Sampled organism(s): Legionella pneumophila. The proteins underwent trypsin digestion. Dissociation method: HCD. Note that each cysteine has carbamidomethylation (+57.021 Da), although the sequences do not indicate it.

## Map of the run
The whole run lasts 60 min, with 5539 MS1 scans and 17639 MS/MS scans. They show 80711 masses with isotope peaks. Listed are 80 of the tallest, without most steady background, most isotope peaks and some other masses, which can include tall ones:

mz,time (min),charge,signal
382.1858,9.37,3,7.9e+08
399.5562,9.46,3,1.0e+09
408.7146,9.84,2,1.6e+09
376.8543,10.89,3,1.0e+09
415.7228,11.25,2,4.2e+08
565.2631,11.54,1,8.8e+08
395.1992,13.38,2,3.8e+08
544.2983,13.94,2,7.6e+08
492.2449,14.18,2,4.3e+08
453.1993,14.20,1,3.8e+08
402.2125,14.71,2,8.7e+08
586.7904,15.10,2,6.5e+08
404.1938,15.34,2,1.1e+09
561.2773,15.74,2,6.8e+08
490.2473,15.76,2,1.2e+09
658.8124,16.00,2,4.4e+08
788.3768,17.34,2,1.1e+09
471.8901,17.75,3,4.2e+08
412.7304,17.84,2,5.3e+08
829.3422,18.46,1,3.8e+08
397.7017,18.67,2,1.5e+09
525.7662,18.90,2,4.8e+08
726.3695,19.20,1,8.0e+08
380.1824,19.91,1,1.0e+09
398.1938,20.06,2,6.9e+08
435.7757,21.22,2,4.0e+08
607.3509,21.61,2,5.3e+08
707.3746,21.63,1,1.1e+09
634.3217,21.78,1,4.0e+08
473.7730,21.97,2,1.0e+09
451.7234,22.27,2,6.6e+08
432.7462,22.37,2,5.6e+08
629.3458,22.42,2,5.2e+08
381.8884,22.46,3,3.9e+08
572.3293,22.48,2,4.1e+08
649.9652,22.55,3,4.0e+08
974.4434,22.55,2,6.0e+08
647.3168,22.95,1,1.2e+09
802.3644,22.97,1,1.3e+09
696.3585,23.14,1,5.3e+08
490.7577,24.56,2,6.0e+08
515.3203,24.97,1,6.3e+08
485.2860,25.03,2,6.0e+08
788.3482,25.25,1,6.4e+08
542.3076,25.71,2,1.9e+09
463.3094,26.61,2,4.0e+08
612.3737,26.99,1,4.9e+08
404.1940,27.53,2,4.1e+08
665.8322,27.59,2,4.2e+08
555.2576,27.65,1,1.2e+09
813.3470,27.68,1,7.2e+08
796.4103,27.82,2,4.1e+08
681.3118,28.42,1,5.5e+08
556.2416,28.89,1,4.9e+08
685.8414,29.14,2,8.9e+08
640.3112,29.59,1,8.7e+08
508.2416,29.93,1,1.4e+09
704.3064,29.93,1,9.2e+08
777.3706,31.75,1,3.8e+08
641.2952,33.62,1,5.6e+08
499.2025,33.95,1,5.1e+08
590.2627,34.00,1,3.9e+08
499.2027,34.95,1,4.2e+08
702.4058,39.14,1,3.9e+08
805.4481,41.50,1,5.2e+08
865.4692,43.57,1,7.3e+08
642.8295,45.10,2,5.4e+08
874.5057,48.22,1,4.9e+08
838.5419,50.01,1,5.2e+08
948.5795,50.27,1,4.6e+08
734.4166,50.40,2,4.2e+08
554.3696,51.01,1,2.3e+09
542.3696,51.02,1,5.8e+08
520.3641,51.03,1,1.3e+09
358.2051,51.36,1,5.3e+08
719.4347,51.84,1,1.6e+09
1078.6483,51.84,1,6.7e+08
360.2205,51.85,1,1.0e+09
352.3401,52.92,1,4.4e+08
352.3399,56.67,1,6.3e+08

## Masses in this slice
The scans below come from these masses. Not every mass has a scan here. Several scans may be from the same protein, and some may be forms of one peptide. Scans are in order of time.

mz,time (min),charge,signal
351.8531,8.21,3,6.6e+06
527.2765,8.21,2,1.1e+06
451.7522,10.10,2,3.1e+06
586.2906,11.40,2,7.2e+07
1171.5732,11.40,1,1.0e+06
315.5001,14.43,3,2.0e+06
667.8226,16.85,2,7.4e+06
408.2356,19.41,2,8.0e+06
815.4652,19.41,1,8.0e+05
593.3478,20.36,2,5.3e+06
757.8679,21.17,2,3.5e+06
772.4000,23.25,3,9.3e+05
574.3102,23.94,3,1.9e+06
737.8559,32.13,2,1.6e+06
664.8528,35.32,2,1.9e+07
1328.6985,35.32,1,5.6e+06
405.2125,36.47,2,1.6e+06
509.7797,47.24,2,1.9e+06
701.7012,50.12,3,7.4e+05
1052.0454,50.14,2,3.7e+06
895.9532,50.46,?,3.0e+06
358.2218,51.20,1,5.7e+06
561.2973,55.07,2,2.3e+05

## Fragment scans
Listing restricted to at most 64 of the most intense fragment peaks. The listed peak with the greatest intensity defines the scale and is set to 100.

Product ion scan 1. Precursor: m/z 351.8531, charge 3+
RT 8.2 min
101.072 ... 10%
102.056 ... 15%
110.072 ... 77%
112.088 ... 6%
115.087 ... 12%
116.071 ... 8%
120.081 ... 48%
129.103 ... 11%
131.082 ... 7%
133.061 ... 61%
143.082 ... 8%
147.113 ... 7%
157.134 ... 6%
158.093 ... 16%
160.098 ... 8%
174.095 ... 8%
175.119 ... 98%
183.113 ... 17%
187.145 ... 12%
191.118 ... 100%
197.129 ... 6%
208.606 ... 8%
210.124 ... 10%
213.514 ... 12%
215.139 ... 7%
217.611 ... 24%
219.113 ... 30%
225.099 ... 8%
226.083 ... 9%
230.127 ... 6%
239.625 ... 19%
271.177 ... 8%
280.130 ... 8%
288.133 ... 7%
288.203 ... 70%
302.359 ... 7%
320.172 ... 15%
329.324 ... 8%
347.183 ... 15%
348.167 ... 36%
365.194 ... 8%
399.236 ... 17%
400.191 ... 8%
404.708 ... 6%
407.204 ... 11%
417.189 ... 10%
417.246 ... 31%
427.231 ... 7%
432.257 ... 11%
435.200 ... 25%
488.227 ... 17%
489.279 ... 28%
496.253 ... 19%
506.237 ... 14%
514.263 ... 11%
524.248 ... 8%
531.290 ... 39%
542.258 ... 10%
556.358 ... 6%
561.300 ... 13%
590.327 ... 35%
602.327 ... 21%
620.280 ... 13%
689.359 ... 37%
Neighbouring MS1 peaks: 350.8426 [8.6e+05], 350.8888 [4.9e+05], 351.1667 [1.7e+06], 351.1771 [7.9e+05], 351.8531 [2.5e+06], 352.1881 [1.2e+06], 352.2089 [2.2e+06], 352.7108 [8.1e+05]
Call: QVHSANELR
Match confidence: 0.99
From: NAD(P) transhydrogenase subunit beta (pntB, Q5ZX58)
Peak assignments: a1 at 101.072, imm E at 102.056, imm H at 110.072, imm R-NH3 at 112.088, y1-NH3 at 158.093, b3-H2O++ at 174.095, y1 at 175.119, b2-H2O at 210.124, b4-H2O++ at 217.611, int(HS) at 225.099, y2-NH3 at 271.177, y2 at 288.203, b3-H2O at 347.183, b3-NH3 at 348.167, b3 at 365.194, y3-H2O at 399.236, y7-H2O++ at 404.708, y3 at 417.246, b4-NH3 at 435.200, b5-NH3 at 506.237, y4-NH3 at 514.263, y4 at 531.290, y5 at 602.327, b6-NH3 at 620.280, y6 at 689.359

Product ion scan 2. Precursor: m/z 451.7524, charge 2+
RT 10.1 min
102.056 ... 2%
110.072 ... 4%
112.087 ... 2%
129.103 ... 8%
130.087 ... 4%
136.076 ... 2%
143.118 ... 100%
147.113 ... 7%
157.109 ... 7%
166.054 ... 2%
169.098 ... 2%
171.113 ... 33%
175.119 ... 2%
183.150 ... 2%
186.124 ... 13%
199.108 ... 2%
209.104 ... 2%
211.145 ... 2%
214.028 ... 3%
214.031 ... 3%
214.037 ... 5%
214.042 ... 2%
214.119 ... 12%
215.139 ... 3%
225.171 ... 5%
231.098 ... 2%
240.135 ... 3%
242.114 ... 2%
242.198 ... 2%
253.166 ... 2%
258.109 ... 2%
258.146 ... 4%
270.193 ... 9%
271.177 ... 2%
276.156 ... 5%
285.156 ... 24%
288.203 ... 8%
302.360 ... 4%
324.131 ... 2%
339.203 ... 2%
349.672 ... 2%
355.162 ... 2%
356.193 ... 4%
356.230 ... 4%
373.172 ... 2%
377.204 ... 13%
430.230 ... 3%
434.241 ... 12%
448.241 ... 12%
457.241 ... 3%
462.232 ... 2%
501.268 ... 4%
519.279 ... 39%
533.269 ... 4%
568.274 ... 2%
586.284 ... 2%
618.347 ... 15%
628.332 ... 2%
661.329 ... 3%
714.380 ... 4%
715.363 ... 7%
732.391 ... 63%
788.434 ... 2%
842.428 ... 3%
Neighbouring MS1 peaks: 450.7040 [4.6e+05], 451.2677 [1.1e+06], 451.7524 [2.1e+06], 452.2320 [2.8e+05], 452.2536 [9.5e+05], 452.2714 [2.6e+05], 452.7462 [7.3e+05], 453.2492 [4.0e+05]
Call: AVNVAATEK
Match confidence: 0.99
From: Acetyl-coenzyme A carboxylase carboxyl transferase subunit beta (accD, A0A129BID4)
Peak assignments: imm E at 102.056, y1-H2O at 129.103, y1-NH3 at 130.087, a2 at 143.118, y1 at 147.113, b2 at 171.113, int(VN-CO) at 186.124, int(VN) at 214.119, int(TE) at 231.098, y2-H2O at 258.146, y2 at 276.156, b3 at 285.156, int(NVAA) at 356.193, int(AATE) at 373.172, y3 at 377.204, y4-H2O at 430.230, y4 at 448.241, y5-H2O at 501.268, y5 at 519.279, y6 at 618.347, y7-H2O at 714.380, y7-NH3 at 715.363, y7 at 732.391

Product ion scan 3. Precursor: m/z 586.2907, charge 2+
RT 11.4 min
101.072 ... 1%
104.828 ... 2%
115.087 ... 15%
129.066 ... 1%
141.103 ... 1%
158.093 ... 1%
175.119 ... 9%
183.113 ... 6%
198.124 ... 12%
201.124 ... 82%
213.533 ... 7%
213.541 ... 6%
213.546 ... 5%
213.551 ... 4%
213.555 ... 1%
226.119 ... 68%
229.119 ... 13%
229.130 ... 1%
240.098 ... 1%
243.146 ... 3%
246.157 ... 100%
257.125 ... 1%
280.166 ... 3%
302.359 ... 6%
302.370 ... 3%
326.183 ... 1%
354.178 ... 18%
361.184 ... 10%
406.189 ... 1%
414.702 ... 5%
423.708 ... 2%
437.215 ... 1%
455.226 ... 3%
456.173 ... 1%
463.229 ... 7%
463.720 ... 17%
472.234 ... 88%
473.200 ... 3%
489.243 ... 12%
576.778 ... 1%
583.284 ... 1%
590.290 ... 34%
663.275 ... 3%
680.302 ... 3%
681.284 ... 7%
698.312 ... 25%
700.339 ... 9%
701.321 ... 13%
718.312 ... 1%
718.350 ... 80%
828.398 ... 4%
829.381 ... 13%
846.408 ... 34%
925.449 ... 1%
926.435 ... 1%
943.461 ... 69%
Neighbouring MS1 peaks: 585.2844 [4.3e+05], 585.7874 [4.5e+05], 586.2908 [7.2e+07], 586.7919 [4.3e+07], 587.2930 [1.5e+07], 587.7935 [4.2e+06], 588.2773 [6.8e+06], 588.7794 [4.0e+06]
Call: DLPQQTQDAR
Match confidence: 0.99
From: Outer membrane protein assembly factor BamC (NCTC12000_02457, A0A129F7K4)
Peak assignments: imm Q at 101.072, y1-NH3 at 158.093, y1 at 175.119, int(PQ-CO) at 198.124, a2 at 201.124, int(PQ) at 226.119, b2 at 229.119, y2-NH3 at 229.130, y2 at 246.157, int(QQ) at 257.125, int(PQQ) at 354.178, y3 at 361.184, y7-H2O++ at 414.702, y7++ at 423.708, int(PQQT) at 455.226, y8-H2O++ at 463.229, y8-NH3++ at 463.720, y8++ at 472.234, int(QTQD) at 473.200, y4 at 489.243, int(PQQTQ) at 583.284, y5 at 590.290, int(PQQTQD) at 698.312, y6-H2O at 700.339, y6-NH3 at 701.321, y6 at 718.350, y7-H2O at 828.398, y7-NH3 at 829.381, y7 at 846.408, y8-H2O at 925.449, y8 at 943.461

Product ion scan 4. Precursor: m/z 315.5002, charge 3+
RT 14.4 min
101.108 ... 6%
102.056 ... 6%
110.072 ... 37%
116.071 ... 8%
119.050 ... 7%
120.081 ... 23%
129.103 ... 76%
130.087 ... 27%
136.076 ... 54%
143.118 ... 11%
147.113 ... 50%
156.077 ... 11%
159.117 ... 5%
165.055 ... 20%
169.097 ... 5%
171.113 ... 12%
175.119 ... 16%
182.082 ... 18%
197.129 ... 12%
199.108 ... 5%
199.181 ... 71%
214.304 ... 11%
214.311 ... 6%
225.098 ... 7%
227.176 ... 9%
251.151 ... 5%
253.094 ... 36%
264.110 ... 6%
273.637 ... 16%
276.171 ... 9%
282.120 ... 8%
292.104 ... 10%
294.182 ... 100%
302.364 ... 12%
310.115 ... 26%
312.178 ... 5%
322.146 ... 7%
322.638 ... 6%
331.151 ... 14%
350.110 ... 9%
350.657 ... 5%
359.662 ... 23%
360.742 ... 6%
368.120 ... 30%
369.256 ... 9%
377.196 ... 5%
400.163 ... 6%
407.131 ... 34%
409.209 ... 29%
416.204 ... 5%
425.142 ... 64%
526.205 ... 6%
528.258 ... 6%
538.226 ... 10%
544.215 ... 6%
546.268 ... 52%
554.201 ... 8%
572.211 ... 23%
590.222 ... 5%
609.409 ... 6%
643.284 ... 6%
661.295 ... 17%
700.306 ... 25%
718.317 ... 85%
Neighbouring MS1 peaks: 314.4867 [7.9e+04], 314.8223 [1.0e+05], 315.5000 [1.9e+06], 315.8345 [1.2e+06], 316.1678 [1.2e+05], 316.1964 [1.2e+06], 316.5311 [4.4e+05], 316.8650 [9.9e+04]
Call: no reliable match

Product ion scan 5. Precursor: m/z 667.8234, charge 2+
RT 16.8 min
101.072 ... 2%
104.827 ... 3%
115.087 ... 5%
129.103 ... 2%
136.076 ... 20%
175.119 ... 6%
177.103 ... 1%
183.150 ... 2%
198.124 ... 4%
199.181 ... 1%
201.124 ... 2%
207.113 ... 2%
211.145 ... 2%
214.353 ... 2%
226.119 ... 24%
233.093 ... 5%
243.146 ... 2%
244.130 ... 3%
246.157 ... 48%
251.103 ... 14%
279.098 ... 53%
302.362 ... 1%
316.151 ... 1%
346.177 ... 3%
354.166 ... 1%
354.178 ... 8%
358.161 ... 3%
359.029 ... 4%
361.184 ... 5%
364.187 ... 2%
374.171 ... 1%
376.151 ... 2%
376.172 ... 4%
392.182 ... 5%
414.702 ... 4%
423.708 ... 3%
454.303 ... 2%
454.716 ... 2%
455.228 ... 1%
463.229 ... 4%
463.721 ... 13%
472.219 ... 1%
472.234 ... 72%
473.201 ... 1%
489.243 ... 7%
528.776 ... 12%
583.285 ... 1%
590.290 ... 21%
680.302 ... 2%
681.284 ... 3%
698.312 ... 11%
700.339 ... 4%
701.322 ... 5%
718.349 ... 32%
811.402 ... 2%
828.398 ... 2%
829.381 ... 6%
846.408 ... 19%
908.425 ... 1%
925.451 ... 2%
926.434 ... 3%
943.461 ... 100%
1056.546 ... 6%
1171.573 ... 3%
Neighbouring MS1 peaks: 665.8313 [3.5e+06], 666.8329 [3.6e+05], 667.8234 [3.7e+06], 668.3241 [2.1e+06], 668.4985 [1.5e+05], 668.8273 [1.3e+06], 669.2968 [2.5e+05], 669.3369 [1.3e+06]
Against scan 3, the neutral mass is about 163.07 Da heavier. Shared peaks include scan 3's y1, y2, y3, y5, y6, y7++, y8 and y8++. Moved by the same mass: scan 3's b2 to 392.182 (b3 here).
Call: YDLPQQTQDAR
Match confidence: 0.99
From: Outer membrane protein assembly factor BamC (NCTC12000_02457, A0A129F7K4)
Peak assignments: imm Q at 101.072, imm Y at 136.076, y1 at 175.119, int(LP-CO) at 183.150, int(PQ-CO) at 198.124, int(LP) at 211.145, int(PQ) at 226.119, y2 at 246.157, a2 at 251.103, b2 at 279.098, int(PQQ) at 354.178, y3 at 361.184, a3 at 364.187, b3-H2O at 374.171, b3 at 392.182, y7-H2O++ at 414.702, y7++ at 423.708, int(PQQT) at 455.228, y8-H2O++ at 463.229, y8-NH3++ at 463.721, y4-NH3 at 472.219, y8++ at 472.234, int(QTQD) at 473.201, y9++ at 528.776, int(PQQTQ) at 583.285, y5 at 590.290, int(PQQTQD) at 698.312, y6-H2O at 700.339, y6-NH3 at 701.322, y6 at 718.349, b7-H2O at 828.398, b7-NH3 at 829.381, b7 at 846.408, y8-H2O at 925.451, y8-NH3 at 926.434, y8 at 943.461, y9 at 1056.546, y10 at 1171.573

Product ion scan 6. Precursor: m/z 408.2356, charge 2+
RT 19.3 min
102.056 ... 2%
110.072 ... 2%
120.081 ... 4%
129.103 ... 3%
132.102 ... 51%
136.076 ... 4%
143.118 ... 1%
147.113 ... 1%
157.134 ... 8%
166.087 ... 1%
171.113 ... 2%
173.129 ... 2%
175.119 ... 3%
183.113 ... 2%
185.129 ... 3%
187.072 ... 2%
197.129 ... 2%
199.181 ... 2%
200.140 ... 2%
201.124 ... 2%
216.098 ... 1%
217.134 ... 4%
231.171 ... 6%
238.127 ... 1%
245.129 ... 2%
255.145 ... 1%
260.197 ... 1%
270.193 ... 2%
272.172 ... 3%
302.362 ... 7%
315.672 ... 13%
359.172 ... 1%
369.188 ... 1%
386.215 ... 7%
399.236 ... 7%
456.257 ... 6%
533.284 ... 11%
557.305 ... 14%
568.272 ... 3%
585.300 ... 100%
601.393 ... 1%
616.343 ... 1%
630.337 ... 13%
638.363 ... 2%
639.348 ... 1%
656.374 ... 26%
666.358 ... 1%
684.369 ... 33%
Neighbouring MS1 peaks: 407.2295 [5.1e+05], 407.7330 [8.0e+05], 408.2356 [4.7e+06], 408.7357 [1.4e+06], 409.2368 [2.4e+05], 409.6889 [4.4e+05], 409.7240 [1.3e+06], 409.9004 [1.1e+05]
Call: LAPFNPR at M+1
Match confidence: 0.99
From: Gfo/Idh/MocA family oxidoreductase (JBK99_05405, A0AAN5Q0Z7)
Peak assignments: imm F at 120.081, a2 at 157.134, y1 at 175.119, b2 at 185.129, y2-NH3 at 255.145, y2 at 272.172, y5++ at 315.672, y3-NH3 at 369.188, y3 at 386.215, y4 at 533.284, y5 at 630.337

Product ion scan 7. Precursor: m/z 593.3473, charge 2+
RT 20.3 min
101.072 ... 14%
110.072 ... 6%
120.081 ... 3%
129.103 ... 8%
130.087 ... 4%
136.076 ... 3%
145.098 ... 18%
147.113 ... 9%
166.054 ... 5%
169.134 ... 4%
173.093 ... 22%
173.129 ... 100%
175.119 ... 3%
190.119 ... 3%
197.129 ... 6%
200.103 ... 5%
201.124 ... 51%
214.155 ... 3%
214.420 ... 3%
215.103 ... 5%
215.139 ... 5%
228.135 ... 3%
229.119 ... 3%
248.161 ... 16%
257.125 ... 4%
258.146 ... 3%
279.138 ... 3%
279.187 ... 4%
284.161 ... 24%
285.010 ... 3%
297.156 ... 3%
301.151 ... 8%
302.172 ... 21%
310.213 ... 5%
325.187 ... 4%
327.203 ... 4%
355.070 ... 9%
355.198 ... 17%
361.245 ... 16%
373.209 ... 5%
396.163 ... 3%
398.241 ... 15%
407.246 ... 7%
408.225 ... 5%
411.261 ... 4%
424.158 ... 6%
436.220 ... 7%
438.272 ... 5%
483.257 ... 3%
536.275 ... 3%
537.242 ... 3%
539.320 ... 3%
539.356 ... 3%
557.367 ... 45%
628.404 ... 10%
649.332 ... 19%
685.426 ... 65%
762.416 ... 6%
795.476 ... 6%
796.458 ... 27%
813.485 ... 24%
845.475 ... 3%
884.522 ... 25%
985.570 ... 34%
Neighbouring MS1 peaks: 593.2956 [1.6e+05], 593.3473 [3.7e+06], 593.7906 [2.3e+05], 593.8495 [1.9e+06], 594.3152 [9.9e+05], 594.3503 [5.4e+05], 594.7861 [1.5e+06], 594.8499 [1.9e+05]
Call: SITAQGAPVLTK
Match confidence: 0.99
From: Gfo/Idh/MocA family oxidoreductase (JBK99_05405, A0AAN5Q0Z7)
Peak assignments: imm Q at 101.072, y1-H2O at 129.103, y1-NH3 at 130.087, int(TA-CO) at 145.098, y1 at 147.113, int(PV-CO) at 169.134, int(TA) at 173.093, a2 at 173.129, int(PV) at 197.129, int(AQ) at 200.103, b2 at 201.124, int(IT) at 215.139, y2 at 248.161, int(AQG) at 257.125, b3-H2O at 284.161, int(TAQ) at 301.151, b3 at 302.172, int(PVL) at 310.213, int(GAPV) at 325.187, b4-H2O at 355.198, y3 at 361.245, b4 at 373.209, y8-H2O++ at 398.241, y8++ at 407.246, int(PVLT) at 411.261, b5-H2O at 483.257, y5-H2O at 539.356, y5 at 557.367, y6 at 628.404, y7 at 685.426, y8-H2O at 795.476, y8-NH3 at 796.458, y8 at 813.485, y9 at 884.522, y10 at 985.570

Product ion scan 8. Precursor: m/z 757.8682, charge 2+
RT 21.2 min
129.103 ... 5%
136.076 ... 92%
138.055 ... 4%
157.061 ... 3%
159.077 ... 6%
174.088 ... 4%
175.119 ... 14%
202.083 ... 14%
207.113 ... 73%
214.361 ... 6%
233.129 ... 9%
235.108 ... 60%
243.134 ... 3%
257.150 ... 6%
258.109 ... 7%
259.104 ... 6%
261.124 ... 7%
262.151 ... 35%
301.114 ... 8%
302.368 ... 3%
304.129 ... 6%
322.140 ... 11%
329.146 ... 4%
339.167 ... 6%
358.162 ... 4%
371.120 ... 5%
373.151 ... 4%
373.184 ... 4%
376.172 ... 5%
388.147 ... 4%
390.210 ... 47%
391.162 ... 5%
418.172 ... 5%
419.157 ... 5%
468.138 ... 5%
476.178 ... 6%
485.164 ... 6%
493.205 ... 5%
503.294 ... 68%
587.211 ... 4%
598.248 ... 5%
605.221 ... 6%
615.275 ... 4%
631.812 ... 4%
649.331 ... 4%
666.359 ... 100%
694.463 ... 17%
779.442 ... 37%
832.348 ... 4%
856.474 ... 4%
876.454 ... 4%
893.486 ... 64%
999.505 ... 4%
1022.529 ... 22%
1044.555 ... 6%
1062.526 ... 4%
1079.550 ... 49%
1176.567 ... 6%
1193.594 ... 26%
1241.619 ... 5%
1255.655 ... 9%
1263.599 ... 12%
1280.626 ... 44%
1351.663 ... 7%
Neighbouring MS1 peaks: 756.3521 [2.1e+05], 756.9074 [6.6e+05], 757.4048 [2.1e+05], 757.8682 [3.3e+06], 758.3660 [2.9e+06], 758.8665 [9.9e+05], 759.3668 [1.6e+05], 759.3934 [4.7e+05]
Call: YASNGENLYLQSR
Match confidence: 0.99
From: Outer membrane protein assembly factor BamC (NCTC12000_02457, A0A129F7K4)
Peak assignments: imm Y at 136.076, int(AS) at 159.077, int(SN-CO) at 174.088, y1 at 175.119, int(SN) at 202.083, a2 at 207.113, b2 at 235.108, int(SNG) at 259.104, y2 at 262.151, int(NGE) at 301.114, b3-H2O at 304.129, b3 at 322.140, y3-NH3 at 373.184, int(SNGE) at 388.147, y3 at 390.210, b4-H2O at 418.172, b4-NH3 at 419.157, b5-NH3 at 476.178, b5 at 493.205, y4 at 503.294, b6-NH3 at 605.221, y11-H2O++ at 631.812, y5-NH3 at 649.331, y5 at 666.359, y6 at 779.442, b8-NH3 at 832.348, y7-NH3 at 876.454, y7 at 893.486, y8 at 1022.529, y9-NH3 at 1062.526, y9 at 1079.550, y10-NH3 at 1176.567, y10 at 1193.594, y11-NH3 at 1263.599, y11 at 1280.626, y12 at 1351.663

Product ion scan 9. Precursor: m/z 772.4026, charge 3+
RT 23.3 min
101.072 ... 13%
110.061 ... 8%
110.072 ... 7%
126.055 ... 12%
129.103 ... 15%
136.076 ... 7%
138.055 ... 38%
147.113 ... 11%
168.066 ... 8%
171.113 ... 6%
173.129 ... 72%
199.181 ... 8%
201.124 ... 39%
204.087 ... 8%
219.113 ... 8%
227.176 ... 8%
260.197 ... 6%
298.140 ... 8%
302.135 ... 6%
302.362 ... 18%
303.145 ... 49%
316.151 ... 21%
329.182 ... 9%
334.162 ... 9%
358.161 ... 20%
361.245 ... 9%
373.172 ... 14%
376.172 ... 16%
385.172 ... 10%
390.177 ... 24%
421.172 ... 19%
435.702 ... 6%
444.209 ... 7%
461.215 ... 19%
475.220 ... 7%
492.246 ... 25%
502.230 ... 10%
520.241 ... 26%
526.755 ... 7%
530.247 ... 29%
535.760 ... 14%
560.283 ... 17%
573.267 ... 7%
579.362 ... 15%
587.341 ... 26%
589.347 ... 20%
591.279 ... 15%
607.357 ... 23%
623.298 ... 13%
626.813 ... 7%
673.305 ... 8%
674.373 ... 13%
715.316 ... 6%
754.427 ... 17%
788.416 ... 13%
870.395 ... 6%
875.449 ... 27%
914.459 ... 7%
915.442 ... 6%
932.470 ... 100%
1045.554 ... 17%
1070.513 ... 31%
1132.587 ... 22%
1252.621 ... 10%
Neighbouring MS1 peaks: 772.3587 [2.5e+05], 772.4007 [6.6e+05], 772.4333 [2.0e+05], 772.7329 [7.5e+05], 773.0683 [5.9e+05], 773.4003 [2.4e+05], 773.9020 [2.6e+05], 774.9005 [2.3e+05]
Call: TVQNDKPATDISLGSNSPETLK
Match confidence: 0.90
From: Cell division coordinator CpoB (cpoB, Q5ZTW6)
Peak assignments: imm Q at 101.072, y1-H2O at 129.103, y1 at 147.113, int(LG) at 171.113, a2 at 173.129, b2 at 201.124, y2 at 260.197, int(DIS-H2O) at 298.140, int(DIS) at 316.151, b3 at 329.182, y3 at 361.245, int(PATD) at 385.172, b10-H2O++ at 526.755, b10++ at 535.760, y5 at 587.341, b12-H2O++ at 626.813, y6 at 674.373, y7 at 788.416, y8 at 875.449, y9-H2O at 914.459, y9-NH3 at 915.442, y9 at 932.470, y10 at 1045.554, b10 at 1070.513, y11 at 1132.587, b12-H2O at 1252.621

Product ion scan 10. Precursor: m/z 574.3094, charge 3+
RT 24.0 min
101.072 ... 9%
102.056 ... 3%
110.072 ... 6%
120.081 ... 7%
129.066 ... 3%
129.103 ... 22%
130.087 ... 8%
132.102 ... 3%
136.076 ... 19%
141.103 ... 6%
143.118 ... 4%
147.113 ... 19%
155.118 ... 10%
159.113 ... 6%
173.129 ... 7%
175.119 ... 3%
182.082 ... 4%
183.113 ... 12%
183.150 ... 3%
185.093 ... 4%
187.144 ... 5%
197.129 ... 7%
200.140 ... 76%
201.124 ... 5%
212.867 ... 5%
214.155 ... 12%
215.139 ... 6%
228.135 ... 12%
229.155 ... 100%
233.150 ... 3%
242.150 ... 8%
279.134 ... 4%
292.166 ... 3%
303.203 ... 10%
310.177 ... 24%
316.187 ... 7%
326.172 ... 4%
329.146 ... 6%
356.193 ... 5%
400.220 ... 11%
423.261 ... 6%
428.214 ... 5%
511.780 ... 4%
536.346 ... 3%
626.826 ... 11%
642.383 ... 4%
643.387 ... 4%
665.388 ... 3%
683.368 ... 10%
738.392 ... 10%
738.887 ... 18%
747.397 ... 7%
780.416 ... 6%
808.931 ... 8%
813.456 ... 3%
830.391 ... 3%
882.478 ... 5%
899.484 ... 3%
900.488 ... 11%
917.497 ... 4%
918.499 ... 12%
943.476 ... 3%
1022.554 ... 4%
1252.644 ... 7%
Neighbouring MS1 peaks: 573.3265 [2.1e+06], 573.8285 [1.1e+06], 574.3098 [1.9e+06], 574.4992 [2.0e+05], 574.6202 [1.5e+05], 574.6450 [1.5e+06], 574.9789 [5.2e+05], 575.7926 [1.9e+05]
Call: NIQITENKDEIIYK
Match confidence: 0.50
Other possibilities: NIQITENKDELIYK (prob. 0.50)
The I/L forms fit the peaks equally well.
From: Hsp20/alpha crystallin family protein (C3928_01640, A0A2S6F7R9)
Peak assignments for the first candidate: imm Q at 101.072, imm E at 102.056, y1-H2O at 129.103, y1-NH3 at 130.087, imm Y at 136.076, y1 at 147.113, int(IT-CO) at 187.144, int(IT-H2O) at 197.129, a2 at 200.140, int(IQ-CO) at 214.155, int(IT) at 215.139, b2 at 228.135, int(IQ) at 242.150, y2-H2O at 292.166, y2 at 310.177, b3 at 356.193, y3 at 423.261, y8++ at 511.780, y4 at 536.346, y10++ at 626.826, y5 at 665.388, y11++ at 683.368, y12-H2O++ at 738.392, y12-NH3++ at 738.887, y12++ at 747.397, y6 at 780.416, y8 at 1022.554, y10 at 1252.644

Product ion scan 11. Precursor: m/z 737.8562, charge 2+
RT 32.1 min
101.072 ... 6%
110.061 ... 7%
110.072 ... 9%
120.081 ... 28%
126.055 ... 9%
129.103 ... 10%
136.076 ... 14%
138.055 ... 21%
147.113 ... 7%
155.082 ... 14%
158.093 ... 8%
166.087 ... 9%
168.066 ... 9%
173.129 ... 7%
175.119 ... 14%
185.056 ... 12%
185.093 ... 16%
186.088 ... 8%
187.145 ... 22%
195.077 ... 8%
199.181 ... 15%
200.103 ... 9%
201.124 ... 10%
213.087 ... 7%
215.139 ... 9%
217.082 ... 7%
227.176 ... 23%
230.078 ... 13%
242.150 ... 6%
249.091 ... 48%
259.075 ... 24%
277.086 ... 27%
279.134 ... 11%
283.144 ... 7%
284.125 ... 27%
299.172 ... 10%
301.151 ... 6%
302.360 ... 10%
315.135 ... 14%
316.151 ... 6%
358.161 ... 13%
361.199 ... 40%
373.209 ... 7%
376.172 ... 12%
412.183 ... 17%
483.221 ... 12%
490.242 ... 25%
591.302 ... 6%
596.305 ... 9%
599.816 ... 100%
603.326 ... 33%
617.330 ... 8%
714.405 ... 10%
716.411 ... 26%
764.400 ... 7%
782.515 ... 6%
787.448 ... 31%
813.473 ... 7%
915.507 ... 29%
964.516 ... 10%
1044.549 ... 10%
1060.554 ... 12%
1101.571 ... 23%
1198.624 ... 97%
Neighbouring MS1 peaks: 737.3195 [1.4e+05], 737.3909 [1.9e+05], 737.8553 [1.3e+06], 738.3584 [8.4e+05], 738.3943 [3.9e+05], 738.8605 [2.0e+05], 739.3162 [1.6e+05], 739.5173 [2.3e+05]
Call: M(+15.99)EPGEQAIIEWR
Match confidence: 0.99
From: Ubiquinol-cytochrome c reductase iron-sulfur subunit (petA, A0A2S6EVI5)
Peak assignments: imm Q at 101.072, int(PG) at 155.082, y1-NH3 at 158.093, y1 at 175.119, int(II-CO) at 199.181, int(QA) at 200.103, b2-CH4SO at 213.087, int(II) at 227.176, a2 at 249.091, b2-H2O at 259.075, b2 at 277.086, int(EPG) at 284.125, y2 at 361.199, int(PGEQ) at 412.183, int(PGEQA) at 483.221, y3 at 490.242, y10-NH3++ at 591.302, int(PGEQAI) at 596.305, y10++ at 599.816, y4 at 603.326, y5 at 716.411, y6 at 787.448, y7 at 915.507, y8 at 1044.549, y9 at 1101.571, y10 at 1198.624

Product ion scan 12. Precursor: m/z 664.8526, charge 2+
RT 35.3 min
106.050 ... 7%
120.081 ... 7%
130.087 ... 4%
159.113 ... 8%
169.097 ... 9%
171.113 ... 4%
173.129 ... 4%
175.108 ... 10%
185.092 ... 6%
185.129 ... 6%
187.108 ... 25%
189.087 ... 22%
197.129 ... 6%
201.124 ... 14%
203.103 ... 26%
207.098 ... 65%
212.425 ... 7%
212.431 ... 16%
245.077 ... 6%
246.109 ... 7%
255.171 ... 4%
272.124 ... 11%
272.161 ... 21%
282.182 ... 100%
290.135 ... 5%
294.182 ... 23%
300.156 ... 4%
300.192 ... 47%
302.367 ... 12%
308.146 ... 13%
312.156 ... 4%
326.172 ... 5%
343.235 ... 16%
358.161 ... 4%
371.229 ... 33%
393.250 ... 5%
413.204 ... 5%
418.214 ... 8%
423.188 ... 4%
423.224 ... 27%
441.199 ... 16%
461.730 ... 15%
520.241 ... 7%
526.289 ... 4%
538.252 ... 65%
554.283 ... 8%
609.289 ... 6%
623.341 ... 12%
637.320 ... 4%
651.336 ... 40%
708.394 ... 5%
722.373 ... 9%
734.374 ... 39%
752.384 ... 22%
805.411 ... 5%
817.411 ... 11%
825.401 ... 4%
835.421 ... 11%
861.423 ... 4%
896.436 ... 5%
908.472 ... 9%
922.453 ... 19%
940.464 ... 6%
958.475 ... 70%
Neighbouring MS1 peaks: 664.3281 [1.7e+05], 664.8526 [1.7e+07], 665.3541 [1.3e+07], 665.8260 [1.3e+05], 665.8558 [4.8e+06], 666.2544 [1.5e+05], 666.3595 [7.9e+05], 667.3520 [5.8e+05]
Call: VSIAPPVEDITTS
Match confidence: 0.99
From: Outer membrane protein assembly factor BamC (NCTC12000_02457, A0A129F7K4)
Peak assignments: y1 at 106.050, a2 at 159.113, b2-H2O at 169.097, int(SI-CO) at 173.129, int(TT-CO) at 175.108, int(TT-H2O) at 185.092, int(IA) at 185.129, b2 at 187.108, y2-H2O at 189.087, int(PV) at 197.129, int(SI) at 201.124, int(TT) at 203.103, y2 at 207.098, int(ED) at 245.077, int(SIA) at 272.161, b3-H2O at 282.182, y3-H2O at 290.135, int(PPV) at 294.182, b3 at 300.192, y3 at 308.146, int(PVE) at 326.172, a4 at 343.235, int(EDI) at 358.161, b4 at 371.229, int(PPVE) at 423.224, int(PVED) at 441.199, int(PPVED) at 538.252, int(PVEDI) at 554.283, int(PPVEDI) at 651.336, y8 at 861.423, b9 at 908.472, y9-H2O at 940.464, y9 at 958.475

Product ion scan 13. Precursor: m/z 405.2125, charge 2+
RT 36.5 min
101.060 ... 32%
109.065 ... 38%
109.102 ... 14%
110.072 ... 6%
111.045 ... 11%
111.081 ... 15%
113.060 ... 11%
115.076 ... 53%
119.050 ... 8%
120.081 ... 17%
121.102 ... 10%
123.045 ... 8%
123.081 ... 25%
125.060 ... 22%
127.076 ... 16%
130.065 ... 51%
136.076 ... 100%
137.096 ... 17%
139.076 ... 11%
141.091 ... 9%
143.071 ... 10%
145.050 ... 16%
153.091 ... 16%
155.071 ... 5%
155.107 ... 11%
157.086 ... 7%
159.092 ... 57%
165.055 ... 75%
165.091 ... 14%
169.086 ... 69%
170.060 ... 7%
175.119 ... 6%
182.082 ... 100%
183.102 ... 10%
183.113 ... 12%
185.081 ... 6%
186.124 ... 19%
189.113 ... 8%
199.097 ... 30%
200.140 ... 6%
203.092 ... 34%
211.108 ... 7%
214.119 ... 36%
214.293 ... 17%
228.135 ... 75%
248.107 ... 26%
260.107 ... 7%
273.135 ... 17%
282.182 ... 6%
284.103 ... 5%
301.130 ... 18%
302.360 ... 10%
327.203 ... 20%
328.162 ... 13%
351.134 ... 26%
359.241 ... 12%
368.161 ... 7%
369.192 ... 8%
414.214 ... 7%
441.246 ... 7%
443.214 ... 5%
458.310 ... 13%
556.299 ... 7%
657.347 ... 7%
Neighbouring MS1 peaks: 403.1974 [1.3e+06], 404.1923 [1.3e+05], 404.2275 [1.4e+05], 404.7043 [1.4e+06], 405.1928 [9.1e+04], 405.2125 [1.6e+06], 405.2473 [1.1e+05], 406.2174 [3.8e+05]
Call: none found

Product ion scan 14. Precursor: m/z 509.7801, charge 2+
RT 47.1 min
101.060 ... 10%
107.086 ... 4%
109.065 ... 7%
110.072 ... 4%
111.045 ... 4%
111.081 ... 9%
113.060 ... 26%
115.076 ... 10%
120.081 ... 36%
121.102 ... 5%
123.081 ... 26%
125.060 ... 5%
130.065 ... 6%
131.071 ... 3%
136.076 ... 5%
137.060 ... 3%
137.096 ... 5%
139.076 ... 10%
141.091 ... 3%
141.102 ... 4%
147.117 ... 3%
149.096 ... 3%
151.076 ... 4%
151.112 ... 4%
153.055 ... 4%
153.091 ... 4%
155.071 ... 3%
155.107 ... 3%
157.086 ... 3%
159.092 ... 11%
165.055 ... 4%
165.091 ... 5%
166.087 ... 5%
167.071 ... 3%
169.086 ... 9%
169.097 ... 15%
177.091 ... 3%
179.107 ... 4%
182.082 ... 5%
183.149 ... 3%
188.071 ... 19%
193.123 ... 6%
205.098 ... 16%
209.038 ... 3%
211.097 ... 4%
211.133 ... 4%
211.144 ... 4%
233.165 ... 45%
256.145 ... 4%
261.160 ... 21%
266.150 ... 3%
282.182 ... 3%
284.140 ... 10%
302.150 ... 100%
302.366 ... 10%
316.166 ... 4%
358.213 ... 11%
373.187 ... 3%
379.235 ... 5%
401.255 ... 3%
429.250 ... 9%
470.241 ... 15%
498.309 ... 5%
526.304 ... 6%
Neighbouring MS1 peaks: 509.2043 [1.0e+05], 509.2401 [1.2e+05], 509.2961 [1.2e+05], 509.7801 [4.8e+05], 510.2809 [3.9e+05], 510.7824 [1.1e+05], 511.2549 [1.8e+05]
Call: no peptide assigned

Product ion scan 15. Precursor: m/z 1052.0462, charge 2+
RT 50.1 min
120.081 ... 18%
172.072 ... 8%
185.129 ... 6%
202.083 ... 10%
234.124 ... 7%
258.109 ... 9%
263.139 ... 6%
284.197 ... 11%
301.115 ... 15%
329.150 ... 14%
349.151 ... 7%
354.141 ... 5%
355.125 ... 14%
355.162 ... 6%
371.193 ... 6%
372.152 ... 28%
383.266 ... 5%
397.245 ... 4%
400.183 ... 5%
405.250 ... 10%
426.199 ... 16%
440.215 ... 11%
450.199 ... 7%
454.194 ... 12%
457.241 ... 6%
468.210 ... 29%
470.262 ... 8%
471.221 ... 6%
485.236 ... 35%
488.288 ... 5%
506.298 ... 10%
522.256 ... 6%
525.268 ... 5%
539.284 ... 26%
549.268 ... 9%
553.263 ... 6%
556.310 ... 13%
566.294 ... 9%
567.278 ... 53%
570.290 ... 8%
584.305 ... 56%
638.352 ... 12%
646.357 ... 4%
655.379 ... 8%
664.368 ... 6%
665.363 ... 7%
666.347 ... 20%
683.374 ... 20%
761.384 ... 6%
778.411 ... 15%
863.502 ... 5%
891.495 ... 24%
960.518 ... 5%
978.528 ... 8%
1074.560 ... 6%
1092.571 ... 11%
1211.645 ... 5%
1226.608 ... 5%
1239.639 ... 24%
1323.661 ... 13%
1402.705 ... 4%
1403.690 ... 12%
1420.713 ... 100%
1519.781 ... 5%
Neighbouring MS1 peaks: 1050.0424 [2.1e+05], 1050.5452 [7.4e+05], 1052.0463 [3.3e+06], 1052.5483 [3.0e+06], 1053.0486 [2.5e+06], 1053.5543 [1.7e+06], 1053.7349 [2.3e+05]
Call: NGEALVVPPPLTSANISNFY
Match confidence: 0.90
From: Outer membrane protein assembly factor BamC (NCTC12000_02457, A0A129F7K4)
Peak assignments: imm F at 120.081, b2 at 172.072, int(AL) at 185.129, int(SN) at 202.083, int(GEA) at 258.109, int(ALV) at 284.197, b3 at 301.115, y2 at 329.150, int(SNF) at 349.151, b4-H2O at 354.141, b4-NH3 at 355.125, int(GEAL) at 371.193, b4 at 372.152, int(ALVV) at 383.266, int(PPPL) at 405.250, a5 at 457.241, b5-NH3 at 468.210, int(PLTSA) at 470.262, b5 at 485.236, int(PPPLT) at 506.298, a6 at 556.310, b6-H2O at 566.294, b6-NH3 at 567.278, b6 at 584.305, a7 at 655.379, b7-H2O at 665.363, b7-NH3 at 666.347, b7 at 683.374, y11 at 1226.608, y12 at 1323.661, y13-H2O at 1402.705, y13-NH3 at 1403.690, y13 at 1420.713, y14 at 1519.781

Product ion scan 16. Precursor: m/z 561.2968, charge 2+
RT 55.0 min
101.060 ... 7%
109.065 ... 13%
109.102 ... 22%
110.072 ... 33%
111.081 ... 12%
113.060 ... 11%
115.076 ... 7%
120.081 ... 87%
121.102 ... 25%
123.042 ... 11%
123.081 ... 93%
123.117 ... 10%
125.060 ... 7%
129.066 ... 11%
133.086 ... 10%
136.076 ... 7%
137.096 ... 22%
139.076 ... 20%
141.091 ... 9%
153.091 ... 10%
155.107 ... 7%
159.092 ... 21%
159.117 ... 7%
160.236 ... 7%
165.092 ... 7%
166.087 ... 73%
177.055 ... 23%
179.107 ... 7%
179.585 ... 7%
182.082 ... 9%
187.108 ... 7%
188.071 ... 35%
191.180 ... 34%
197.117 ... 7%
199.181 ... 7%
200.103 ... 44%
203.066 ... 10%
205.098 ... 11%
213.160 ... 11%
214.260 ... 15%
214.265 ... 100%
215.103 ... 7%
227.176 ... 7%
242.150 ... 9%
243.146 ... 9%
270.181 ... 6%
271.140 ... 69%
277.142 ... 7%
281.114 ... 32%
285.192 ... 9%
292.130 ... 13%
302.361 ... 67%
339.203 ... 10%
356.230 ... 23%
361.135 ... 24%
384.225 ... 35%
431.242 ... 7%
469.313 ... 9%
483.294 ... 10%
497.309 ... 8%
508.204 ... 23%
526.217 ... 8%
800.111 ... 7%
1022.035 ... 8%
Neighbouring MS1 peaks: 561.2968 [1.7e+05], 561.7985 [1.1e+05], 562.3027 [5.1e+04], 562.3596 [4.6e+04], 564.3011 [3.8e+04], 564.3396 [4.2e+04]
Call: no peptide assigned

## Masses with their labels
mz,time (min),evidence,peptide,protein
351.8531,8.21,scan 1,QVHSANELR,pntB
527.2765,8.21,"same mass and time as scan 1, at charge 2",QVHSANELR,pntB
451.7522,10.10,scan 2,AVNVAATEK,accD
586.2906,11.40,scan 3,DLPQQTQDAR,Outer membrane protein assembly factor BamC (A0A129F7K4)
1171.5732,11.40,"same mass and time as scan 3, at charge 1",DLPQQTQDAR,Outer membrane protein assembly factor BamC (A0A129F7K4)
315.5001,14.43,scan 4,unlabelled,-
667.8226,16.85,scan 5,YDLPQQTQDAR,Outer membrane protein assembly factor BamC (A0A129F7K4)
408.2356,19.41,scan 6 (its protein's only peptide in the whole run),LAPFNPR at M+1,Gfo/Idh/MocA family oxidoreductase (A0AAN5Q0Z7) (rests on one peptide)
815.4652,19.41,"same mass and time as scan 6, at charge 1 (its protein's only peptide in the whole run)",LAPFNPR at M+1,Gfo/Idh/MocA family oxidoreductase (A0AAN5Q0Z7) (rests on one peptide)
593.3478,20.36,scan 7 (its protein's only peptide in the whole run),SITAQGAPVLTK,Gfo/Idh/MocA family oxidoreductase (A0AAN5Q0Z7) (rests on one peptide)
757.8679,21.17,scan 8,YASNGENLYLQSR,Outer membrane protein assembly factor BamC (A0A129F7K4)
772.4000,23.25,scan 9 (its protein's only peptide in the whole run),TVQNDKPATDISLGSNSPETLK,cpoB (rests on one peptide)
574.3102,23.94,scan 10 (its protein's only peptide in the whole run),NIQITENKDEIIYK (I or L uncertain),Hsp20/alpha crystallin family protein (A0A2S6F7R9) (rests on one peptide)
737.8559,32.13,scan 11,M(+15.99)EPGEQAIIEWR,petA
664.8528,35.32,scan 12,VSIAPPVEDITTS,Outer membrane protein assembly factor BamC (A0A129F7K4)
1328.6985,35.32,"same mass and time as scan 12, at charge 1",VSIAPPVEDITTS,Outer membrane protein assembly factor BamC (A0A129F7K4)
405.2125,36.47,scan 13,unlabelled,-
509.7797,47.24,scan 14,unlabelled,-
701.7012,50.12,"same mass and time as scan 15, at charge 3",NGEALVVPPPLTSANISNFY,Outer membrane protein assembly factor BamC (A0A129F7K4)
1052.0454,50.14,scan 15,NGEALVVPPPLTSANISNFY,Outer membrane protein assembly factor BamC (A0A129F7K4)
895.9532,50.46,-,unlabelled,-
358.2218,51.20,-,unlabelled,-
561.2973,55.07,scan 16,unlabelled,-

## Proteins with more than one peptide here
- Scans 3, 5, 8, 12 and 15: 5 peptides of Outer membrane protein assembly factor BamC (NCTC12000_02457, A0A129F7K4). These scans cover residues 21-76 of its 76 residues.
- Scans 6 and 7: 2 peptides of Gfo/Idh/MocA family oxidoreductase (JBK99_05405, A0AAN5Q0Z7). These scans cover residues 146-152 and 180-191 of its 320 residues.